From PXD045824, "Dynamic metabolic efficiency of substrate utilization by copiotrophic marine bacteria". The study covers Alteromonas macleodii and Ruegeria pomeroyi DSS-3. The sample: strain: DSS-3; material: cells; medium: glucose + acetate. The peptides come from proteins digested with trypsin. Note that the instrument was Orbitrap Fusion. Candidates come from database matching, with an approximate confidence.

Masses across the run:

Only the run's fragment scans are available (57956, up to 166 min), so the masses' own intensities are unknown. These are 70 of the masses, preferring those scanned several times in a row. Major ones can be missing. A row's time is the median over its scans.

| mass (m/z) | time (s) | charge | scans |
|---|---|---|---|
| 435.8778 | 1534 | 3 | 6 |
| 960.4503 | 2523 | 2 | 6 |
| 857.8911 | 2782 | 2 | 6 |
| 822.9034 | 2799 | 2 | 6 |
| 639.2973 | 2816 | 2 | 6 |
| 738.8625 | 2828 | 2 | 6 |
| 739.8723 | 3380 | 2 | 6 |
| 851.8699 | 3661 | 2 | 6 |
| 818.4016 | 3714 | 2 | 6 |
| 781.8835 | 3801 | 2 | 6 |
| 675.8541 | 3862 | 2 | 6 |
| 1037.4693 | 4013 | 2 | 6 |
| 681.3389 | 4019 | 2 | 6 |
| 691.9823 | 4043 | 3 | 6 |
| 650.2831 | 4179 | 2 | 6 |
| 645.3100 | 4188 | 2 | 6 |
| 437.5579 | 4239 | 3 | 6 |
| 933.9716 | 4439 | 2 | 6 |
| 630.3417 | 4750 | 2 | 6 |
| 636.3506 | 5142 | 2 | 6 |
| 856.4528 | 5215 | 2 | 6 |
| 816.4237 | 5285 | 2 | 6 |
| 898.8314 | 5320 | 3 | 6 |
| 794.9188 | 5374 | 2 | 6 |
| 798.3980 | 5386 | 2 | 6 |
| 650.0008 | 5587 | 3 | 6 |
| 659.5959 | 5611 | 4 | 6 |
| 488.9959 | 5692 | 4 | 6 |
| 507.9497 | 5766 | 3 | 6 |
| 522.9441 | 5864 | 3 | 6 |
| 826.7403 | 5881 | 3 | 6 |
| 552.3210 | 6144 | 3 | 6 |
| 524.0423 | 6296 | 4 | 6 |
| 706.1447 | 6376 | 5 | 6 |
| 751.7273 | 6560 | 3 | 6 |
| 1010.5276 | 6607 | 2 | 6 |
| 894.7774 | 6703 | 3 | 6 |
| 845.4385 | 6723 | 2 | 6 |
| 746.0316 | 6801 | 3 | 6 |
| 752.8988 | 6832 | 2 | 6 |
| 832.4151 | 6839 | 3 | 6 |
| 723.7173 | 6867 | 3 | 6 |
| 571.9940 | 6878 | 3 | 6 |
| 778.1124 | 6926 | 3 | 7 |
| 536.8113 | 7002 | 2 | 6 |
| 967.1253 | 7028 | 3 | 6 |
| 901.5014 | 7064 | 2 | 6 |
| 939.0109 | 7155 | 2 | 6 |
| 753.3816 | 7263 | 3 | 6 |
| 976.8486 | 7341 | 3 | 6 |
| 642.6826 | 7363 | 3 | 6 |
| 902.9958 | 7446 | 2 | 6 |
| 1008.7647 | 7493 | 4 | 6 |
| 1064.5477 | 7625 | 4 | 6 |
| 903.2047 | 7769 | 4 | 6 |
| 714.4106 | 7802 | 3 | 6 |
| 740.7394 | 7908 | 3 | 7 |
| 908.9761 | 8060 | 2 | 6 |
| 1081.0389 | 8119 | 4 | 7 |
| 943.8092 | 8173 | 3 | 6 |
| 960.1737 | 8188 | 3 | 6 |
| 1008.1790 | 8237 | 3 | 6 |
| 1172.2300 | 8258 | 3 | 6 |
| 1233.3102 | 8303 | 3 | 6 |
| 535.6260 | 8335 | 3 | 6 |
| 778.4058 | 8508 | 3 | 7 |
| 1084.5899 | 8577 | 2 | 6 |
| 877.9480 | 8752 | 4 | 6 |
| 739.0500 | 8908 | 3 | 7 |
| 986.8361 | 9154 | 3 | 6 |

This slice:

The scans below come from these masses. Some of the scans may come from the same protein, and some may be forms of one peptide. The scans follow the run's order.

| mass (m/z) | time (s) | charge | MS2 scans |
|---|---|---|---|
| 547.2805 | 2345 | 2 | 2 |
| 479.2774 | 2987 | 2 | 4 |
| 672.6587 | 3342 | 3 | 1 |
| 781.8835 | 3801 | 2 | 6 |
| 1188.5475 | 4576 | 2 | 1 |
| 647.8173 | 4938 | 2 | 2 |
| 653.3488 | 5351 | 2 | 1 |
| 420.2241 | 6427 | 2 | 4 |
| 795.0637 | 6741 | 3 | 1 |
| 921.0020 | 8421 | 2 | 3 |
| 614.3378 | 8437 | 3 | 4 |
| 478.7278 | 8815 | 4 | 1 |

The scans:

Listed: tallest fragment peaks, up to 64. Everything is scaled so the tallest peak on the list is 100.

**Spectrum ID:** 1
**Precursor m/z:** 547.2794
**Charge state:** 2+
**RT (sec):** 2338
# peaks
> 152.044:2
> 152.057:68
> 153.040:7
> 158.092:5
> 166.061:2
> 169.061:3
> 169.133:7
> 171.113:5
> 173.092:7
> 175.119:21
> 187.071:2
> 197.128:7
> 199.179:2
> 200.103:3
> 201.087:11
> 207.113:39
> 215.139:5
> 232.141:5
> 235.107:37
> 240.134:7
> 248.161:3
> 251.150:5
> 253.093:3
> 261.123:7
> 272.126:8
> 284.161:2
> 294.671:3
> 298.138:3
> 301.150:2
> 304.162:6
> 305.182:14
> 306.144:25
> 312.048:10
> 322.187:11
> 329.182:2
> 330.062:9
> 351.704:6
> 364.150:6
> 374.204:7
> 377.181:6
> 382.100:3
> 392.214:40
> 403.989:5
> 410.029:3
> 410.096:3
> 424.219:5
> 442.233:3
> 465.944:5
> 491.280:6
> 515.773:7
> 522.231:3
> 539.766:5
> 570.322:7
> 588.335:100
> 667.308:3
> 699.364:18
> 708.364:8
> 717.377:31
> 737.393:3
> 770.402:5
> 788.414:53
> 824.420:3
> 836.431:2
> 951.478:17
Peak assignments:
y6	588.335
y8	788.414
y4	392.214
internal AY-CO	207.113
internal AY	235.107
y7	717.377
b3	306.144
y7-H2O	699.364
y9	951.478
y3	305.182
internal AE	201.087
y4-H2O	374.204
internal PV	197.128
internal PV-CO	169.133
y6-H2O	570.322
internal AE-CO	173.092
b4	377.181
internal YAE	364.150
y5	491.280
y8-H2O	770.402
y6²⁺	294.671
y2	248.161
internal AEP	298.138
internal PVS	284.161
Peptide call: AAYAEPVSGTK
Posterior probability: 99%

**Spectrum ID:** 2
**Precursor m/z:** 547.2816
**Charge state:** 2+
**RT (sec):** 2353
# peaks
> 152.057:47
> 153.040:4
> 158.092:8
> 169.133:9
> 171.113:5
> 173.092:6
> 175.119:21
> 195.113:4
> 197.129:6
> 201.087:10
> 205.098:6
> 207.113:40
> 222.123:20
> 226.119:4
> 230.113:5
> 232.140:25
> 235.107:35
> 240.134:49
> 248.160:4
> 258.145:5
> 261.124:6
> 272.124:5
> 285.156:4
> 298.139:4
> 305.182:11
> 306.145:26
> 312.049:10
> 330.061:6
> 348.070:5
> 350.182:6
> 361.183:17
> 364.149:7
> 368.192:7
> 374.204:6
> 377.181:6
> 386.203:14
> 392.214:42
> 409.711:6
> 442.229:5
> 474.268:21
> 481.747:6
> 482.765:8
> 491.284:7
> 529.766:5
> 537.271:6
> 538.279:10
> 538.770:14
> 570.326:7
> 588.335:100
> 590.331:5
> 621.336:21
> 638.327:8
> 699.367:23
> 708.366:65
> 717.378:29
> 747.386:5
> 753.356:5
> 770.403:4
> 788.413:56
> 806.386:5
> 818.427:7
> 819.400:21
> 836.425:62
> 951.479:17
The same precursor as scan 1 and at about the same time. Shared peaks include that scan's y2, y3, y4, y5, y6, y7, y8 and y9.
Peak assignments:
y6	588.335
y8	788.413
y4	392.214
y7	717.378
b3	306.145
y7-H2O	699.367
y9	951.479
parent-NH3²⁺	538.770
y3	305.182
parent-H2O²⁺	538.279
y6-H2O	570.326
internal YAE	364.149
y5	491.284
b4	377.181
y4-H2O	374.204
internal PVSGT	442.229
internal AEP	298.139
y8-H2O	770.403
y2	248.160
Peptide call: AAYAEPVSGTK
Posterior probability: 99%
Probably mixed in: EKQSFIEGR (2+), giving y1 175.119, y2 232.140, b2 258.145, y3 361.183, b3 386.203, y4 474.268, y5 621.336, y6 708.366, y7 836.425

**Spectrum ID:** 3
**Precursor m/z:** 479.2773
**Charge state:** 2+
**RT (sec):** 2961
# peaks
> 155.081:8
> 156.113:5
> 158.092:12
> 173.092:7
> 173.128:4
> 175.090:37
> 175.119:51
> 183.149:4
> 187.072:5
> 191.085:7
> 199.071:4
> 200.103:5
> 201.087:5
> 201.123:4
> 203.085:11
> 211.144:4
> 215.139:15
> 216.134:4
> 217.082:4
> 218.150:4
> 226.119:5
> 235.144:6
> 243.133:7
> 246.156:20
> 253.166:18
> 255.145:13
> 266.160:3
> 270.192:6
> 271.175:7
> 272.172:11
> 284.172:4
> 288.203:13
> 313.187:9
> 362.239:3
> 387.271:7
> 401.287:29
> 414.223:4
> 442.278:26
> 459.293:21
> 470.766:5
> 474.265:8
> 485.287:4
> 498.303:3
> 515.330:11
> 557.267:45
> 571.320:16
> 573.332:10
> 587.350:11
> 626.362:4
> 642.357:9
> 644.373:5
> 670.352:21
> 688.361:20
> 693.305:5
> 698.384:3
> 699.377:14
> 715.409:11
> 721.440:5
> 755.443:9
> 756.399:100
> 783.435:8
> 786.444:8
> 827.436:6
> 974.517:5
Peak assignments:
y1	175.119
b5	557.267
y3	401.287
b6	670.352
y6	688.361
b2-NH3	253.166
y2	288.203
y1-NH3	158.092
y5	573.332
a7	755.443
b7	783.435
y2-NH3	271.175
y7-NH3	827.436
b2	270.192
parent-NH3²⁺	470.766
y7-NH3²⁺	414.223
y4-H2O	498.303
Peptide call: LRDGDLLR
Posterior probability: 99%
Probably mixed in: AMGGAEGLPR (2+), giving b2 203.085, y2 272.172, y4 442.278, y5 571.320, y6 642.357, y7 699.377, y8 756.399

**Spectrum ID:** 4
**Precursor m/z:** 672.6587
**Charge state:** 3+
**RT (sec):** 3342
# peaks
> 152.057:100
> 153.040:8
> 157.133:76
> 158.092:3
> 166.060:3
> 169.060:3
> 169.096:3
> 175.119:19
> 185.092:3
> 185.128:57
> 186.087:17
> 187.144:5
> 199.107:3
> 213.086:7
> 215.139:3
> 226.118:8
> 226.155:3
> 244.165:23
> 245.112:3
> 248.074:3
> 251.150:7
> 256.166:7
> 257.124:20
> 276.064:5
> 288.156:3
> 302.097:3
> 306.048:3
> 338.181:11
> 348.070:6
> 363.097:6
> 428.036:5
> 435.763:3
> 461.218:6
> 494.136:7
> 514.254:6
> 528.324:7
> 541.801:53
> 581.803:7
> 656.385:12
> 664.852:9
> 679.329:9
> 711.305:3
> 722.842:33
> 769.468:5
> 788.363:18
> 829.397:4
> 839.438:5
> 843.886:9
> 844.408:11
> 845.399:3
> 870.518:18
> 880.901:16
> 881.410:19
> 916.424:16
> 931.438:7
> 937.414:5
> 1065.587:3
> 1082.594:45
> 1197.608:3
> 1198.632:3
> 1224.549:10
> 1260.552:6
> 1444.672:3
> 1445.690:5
Peak assignments:
a2	157.133
b2	185.128
y9²⁺	541.801
y9	1082.594
y12²⁺	722.842
y2	244.165
internal AGQ	257.124
y15²⁺ isotope	881.410
y7	870.518
y13²⁺	788.363
internal GQ	186.087
y16²⁺	916.424
y15²⁺	880.901
y5	656.385
y11²⁺	679.329
y14-NH3²⁺	843.886
internal QP	226.118
y4	528.324
b3	256.166
internal DP	213.086
internal MSC[+57.0215]D	494.136
internal SC[+57.0215]D	363.097
y6	769.468
internal TI-CO	187.144
internal C[+57.0215]D	276.064
y2-H2O	226.155
internal TI	215.139
y7²⁺	435.763
y12	1444.672
internal DP-CO	185.092
y10	1197.608
internal GQ-CO	158.092
Peptide call: ALAGQMSC[+57.0215]DPDTIQRQPK
Posterior probability: 99%

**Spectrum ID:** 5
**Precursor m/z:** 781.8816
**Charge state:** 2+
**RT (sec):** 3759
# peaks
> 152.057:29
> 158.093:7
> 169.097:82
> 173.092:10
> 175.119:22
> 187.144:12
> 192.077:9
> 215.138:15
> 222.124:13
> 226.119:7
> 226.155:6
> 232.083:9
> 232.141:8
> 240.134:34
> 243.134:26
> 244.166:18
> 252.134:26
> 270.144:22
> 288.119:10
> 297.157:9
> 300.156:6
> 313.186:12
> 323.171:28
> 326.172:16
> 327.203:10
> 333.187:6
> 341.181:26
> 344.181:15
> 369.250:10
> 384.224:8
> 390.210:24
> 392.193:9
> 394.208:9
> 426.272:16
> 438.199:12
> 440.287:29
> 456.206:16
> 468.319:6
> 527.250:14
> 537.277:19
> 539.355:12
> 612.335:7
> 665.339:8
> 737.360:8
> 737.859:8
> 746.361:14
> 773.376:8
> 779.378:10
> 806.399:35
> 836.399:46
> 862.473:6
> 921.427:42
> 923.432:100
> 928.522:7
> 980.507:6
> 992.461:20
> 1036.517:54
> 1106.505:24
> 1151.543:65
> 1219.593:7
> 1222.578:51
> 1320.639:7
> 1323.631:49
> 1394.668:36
Peak assignments:
y9	923.432
b2	169.097
y11	1151.543
y10	1036.517
y12	1222.578
y13	1323.631
y8	836.399
y14	1394.668
b3	240.134
b4-H2O	323.171
b4	341.181
internal PAT-H2O	252.134
y4	390.210
internal PAT	270.144
y1	175.119
y5	537.277
internal PATAD	456.206
b6	527.250
y15²⁺	746.361
b3-H2O	222.124
a4	313.186
internal TAD	288.119
y7	779.378
internal AT	173.092
b5-H2O	394.208
y15-H2O²⁺ isotope	737.859
y2	232.141
y6	665.339
y15-H2O²⁺	737.360
y1-NH3	158.093
internal ADL	300.156
y3	333.187
Peptide call: APATADLSGNQFGTGR
Posterior probability: 99%

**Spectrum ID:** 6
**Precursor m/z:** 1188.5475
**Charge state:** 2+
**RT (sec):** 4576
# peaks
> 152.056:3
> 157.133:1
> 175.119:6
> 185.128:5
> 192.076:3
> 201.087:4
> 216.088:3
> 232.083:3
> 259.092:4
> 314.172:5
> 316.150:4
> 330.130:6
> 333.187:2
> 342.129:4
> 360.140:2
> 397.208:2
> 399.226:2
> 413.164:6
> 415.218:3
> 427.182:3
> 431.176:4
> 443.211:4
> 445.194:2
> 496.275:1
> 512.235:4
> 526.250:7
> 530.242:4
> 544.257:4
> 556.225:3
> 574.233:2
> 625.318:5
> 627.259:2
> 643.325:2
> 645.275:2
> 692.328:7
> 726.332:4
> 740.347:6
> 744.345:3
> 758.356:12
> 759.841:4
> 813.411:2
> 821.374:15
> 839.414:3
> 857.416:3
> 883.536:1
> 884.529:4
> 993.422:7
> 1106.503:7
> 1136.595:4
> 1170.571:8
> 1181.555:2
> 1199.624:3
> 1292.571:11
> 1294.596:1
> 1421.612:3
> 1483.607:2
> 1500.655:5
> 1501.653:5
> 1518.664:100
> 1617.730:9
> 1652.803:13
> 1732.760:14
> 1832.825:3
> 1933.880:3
Peak assignments: -
Peptide call: no reliable match

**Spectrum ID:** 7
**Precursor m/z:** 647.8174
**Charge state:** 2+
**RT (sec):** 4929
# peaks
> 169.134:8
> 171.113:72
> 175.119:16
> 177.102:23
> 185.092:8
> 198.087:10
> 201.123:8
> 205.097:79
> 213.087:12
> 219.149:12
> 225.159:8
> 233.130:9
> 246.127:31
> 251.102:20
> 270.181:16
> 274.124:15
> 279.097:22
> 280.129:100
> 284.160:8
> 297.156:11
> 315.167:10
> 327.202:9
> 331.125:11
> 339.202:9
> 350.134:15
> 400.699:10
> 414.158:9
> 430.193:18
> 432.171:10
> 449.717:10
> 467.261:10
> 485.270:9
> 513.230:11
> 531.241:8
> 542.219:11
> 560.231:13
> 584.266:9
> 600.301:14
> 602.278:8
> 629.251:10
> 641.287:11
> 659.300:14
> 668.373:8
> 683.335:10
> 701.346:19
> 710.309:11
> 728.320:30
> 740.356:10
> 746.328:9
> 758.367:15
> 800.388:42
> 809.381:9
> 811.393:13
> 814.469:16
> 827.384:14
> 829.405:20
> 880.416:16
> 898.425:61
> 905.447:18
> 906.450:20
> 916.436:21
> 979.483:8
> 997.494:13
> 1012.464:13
Peak assignments:
y3	280.129
b2	171.113
b11-H2O	898.425
b11	916.436
b10	829.405
b8	701.346
b3	270.181
b9	758.367
b7	600.301
b12-H2O	997.494
b10-H2O	811.393
internal GSAD	331.125
b6-H2O	467.261
internal VGSA	315.167
b9-H2O	740.356
b8-H2O	683.335
b4	327.202
b6	485.270
Peptide call: AVVGSADTGASVFGG
Posterior probability: 99%

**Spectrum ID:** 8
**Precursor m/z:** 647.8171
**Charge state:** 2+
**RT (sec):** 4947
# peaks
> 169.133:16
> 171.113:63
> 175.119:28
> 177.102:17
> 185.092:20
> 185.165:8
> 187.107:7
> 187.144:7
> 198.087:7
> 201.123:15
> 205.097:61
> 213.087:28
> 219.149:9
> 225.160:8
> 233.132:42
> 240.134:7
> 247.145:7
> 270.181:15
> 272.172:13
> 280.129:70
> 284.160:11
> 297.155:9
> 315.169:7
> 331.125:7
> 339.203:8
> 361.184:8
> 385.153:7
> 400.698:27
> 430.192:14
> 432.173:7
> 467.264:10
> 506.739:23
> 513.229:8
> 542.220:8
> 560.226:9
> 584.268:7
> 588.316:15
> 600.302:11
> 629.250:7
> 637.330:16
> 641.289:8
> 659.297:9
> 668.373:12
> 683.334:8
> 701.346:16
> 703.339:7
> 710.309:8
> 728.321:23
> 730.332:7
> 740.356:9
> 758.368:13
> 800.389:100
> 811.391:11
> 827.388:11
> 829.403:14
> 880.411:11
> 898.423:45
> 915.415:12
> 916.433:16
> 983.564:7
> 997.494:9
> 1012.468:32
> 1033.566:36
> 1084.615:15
Same precursor as scan 7 and at about the same time. Recurring here: scan 7's b2, b3, b7, b8, b9, b10, b11 and y3.
Peak assignments:
y3	280.129
b2	171.113
b11-H2O	898.423
b11	916.433
b8	701.346
b3	270.181
b10	829.403
b9	758.368
b7	600.302
b10-H2O	811.391
b6-H2O	467.264
b9-H2O	740.356
b12-H2O	997.494
b8-H2O	683.334
internal GSAD	331.125
internal VGSA	315.169
Peptide call: AVVGSADTGASVFGG
Posterior probability: 99%

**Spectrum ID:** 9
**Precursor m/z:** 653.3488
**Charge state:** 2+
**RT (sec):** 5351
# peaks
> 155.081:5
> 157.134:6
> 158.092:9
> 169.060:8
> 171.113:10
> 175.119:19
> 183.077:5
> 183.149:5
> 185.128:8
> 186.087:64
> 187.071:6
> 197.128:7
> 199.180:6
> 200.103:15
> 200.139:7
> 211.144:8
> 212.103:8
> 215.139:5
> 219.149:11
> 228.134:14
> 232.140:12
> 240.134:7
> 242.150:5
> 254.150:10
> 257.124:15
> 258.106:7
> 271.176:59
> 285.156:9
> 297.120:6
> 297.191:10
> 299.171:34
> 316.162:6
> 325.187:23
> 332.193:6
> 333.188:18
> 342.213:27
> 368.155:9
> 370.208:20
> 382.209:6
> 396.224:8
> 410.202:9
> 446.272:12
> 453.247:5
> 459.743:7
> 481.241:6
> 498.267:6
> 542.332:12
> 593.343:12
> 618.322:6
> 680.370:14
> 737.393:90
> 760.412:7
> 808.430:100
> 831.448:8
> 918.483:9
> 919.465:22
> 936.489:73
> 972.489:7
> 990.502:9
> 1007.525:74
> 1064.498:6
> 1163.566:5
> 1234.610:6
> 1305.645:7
Peak assignments:
y8	808.430
y7	737.393
y10	1007.525
y9	936.489
b3	186.087
a4	271.176
b4	299.171
a5	342.213
y9-NH3	919.465
b5	370.208
y1	175.119
y3	333.188
internal AQ	200.103
internal QAG	257.124
y6	680.370
internal GGL	228.134
y4	446.272
y2	232.140
y5	593.343
internal GL	171.113
y9-H2O	918.483
a3	158.092
y10-NH3	990.502
internal LA	185.128
y9-H2O²⁺	459.743
internal LT-H2O	197.128
y3-NH3	316.162
b6	498.267
internal LA-CO	157.134
b6-NH3	481.241
internal GLA	242.150
internal LT	215.139
Peptide call: AGGLAQAGSFLTGR
Posterior probability: 99%

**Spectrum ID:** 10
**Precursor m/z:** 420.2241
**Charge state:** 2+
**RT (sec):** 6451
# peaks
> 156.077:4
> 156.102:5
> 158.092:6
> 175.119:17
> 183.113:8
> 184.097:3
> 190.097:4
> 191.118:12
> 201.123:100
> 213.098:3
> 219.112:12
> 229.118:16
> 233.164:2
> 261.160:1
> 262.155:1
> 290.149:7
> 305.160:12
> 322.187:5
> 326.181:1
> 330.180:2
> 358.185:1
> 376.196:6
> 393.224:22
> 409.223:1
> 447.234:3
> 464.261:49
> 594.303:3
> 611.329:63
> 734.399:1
Peak assignments:
a2	201.123
y5	611.329
y4	464.261
y3	393.224
y1	175.119
b2	229.118
y2-NH3	305.160
internal FA	219.112
internal FA-CO	191.118
internal FAA	290.149
y1-NH3	158.092
y3-NH3	376.196
y2	322.187
y5-NH3	594.303
y4-NH3	447.234
internal LF-CO	233.164
internal LF	261.160
Peptide call: DLFAAFR
Posterior probability: 99%

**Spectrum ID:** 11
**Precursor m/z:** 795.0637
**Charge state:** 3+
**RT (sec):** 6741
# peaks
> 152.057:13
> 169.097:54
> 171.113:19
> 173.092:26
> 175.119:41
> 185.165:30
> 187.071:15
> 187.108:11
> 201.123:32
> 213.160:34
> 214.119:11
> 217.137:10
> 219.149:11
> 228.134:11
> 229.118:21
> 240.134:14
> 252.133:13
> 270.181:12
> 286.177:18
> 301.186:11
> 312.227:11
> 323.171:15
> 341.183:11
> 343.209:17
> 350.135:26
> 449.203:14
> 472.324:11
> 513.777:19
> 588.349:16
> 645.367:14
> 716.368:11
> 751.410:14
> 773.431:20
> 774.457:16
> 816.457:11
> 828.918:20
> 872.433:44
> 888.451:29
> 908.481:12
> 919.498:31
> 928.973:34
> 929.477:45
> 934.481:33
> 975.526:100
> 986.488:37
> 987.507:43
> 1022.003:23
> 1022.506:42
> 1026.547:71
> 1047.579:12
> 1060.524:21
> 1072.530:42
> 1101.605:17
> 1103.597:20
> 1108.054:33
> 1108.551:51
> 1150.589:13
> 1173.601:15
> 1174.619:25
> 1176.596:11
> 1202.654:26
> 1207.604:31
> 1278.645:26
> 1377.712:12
Relative to scan 5, the neutral mass is about 820.42 Da heavier. The peaks in common include that scan's b2, b3, b4 and y1.
Peak assignments:
b2	169.097
y21²⁺ isotope	1108.551
y17²⁺ isotope	929.477
y16²⁺	872.433
b21-H2O²⁺	1022.506
y20²⁺	1072.530
y1	175.119
y18²⁺	986.488
y17²⁺	928.973
y21²⁺	1108.054
y19²⁺	1022.003
y15²⁺	828.918
b4-H2O	323.171
b3	240.134
b4	341.183
Peptide call: APATADLSGNQFGTGRDLFAAFR
Posterior probability: 90%
Probably mixed in: VGLFAQPGAYDALIR (2+), giving b3 270.181, y4 472.324, y9 975.526, y11 1174.619

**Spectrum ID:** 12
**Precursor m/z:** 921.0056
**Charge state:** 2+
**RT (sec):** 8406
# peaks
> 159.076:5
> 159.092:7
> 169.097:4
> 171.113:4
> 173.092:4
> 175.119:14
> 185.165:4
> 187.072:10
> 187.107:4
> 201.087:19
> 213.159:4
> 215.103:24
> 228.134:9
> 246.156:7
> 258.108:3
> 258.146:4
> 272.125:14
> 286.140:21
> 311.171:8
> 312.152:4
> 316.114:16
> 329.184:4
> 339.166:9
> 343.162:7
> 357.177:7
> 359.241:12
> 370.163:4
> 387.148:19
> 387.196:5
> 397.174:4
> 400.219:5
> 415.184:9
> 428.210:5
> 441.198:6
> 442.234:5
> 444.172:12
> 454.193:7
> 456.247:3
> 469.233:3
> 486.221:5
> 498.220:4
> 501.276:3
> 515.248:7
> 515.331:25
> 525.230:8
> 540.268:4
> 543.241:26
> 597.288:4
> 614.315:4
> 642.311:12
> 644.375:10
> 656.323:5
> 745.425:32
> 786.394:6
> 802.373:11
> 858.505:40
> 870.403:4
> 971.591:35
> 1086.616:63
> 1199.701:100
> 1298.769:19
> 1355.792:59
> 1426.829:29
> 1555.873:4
Peak assignments:
y11	1199.701
y10	1086.616
y13	1355.792
y8	858.505
y9	971.591
y7	745.425
y14	1426.829
b6	543.241
y5	515.331
b2	215.103
b3	286.140
y12	1298.769
internal AE	201.087
internal DAE	316.114
y1	175.119
internal AEA	272.125
y3	359.241
b7	642.311
internal DA	187.072
y6	644.375
b4	415.184
internal AGV	228.134
b6-H2O	525.230
a6	515.248
internal EAGV	357.177
y2	246.156
b5	486.221
internal DA-CO	159.076
a7	614.315
a2	187.107
internal AE-CO	173.092
b4-H2O	397.174
a3	258.146
internal VL-CO	185.165
y15	1555.873
internal VL	213.159
internal EAG	258.108
Peptide call: VDAEAGVLDILTEGVLAR
Posterior probability: 99%

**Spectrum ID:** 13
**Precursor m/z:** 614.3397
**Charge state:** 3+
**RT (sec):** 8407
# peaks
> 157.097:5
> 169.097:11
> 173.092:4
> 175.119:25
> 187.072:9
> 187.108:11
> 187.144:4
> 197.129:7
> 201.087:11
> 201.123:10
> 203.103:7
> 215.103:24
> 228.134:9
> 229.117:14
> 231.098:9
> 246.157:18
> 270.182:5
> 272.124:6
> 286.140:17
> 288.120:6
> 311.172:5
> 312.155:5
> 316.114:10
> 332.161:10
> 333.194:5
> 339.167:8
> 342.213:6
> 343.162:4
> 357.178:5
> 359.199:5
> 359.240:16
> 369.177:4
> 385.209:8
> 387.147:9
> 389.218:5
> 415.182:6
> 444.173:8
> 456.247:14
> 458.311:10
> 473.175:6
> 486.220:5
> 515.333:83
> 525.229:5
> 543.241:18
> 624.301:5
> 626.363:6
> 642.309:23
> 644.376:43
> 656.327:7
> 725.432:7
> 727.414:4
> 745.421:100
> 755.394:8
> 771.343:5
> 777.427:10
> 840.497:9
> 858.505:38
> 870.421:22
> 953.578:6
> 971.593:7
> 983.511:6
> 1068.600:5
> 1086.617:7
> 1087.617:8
Same neutral mass as scan 12, at another charge and at about the same time. Shared peaks include that scan's y2, y3, y5, y6, y7, y8, y9 and y10.
Peak assignments:
y7	745.421
y5	515.333
y6	644.376
y8	858.505
y1	175.119
b2	215.103
b7	642.309
b9	870.421
y2	246.157
b6	543.241
b3	286.140
y3	359.240
internal LD	229.117
internal AE	201.087
a2	187.108
internal DAE	316.114
y4	458.311
internal LD-CO	201.123
internal TE	231.098
y8-H2O	840.497
internal DA	187.072
internal AGV	228.134
b8	755.394
y10 isotope	1087.617
internal GVLD	385.209
y9	971.593
internal TE-CO	203.103
y10	1086.617
b4	415.182
internal TEG	288.120
b10	983.511
y9-H2O	953.578
internal AEA	272.124
y3-NH3	342.213
y6-H2O	626.363
internal GVL	270.182
y10-H2O	1068.600
internal GV	157.097
b5	486.220
b7-H2O	624.301
internal EAGV	357.178
b6-H2O	525.229
y7-H2O	727.414
internal AE-CO	173.092
Peptide call: VDAEAGVLDILTEGVLAR
Posterior probability: 99%

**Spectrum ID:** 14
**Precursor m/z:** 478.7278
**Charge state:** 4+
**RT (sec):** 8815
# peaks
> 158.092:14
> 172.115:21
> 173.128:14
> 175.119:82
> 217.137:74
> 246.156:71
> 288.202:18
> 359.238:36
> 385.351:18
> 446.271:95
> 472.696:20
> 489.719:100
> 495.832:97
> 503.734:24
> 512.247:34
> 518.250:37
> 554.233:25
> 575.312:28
Peak assignments: -
Peptide call: unknown

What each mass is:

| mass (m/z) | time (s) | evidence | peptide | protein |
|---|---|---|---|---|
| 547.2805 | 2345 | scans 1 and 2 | AAYAEPVSGTK | TraD/TraG TraM recognition site domain-containing protein (Q5LU28) |
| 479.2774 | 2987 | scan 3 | LRDGDLLR | edd |
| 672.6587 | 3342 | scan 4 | ALAGQMSC[+57.0215]DPDTIQRQPK | TraD/TraG TraM recognition site domain-containing protein (Q5LU28) |
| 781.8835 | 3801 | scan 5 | APATADLSGNQFGTGR | edd |
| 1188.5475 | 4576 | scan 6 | no label | - |
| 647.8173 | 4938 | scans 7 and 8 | AVVGSADTGASVFGG | edd |
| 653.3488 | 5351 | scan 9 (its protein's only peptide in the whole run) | AGGLAQAGSFLTGR | Renal dipeptidase family protein (Q5LT72) (rests on one peptide) |
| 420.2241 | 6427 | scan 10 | DLFAAFR | edd |
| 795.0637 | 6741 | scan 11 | APATADLSGNQFGTGRDLFAAFR | edd |
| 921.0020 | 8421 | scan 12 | VDAEAGVLDILTEGVLAR | edd |
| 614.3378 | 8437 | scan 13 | VDAEAGVLDILTEGVLAR | edd |
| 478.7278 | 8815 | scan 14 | no label | - |

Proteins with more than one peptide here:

- Scans 1, 2 and 4: 2 peptides of TraD/TraG TraM recognition site domain-containing protein (SPO1230, Q5LU28). These scans cover residues 591-608 and 652-662 of its 768 residues.
- Scans 3, 5, 7, 8, 10, 11, 12 and 13: 6 peptides of Phosphogluconate dehydratase (edd, Q5LP20). These scans cover residues 538-601 of its 601 residues.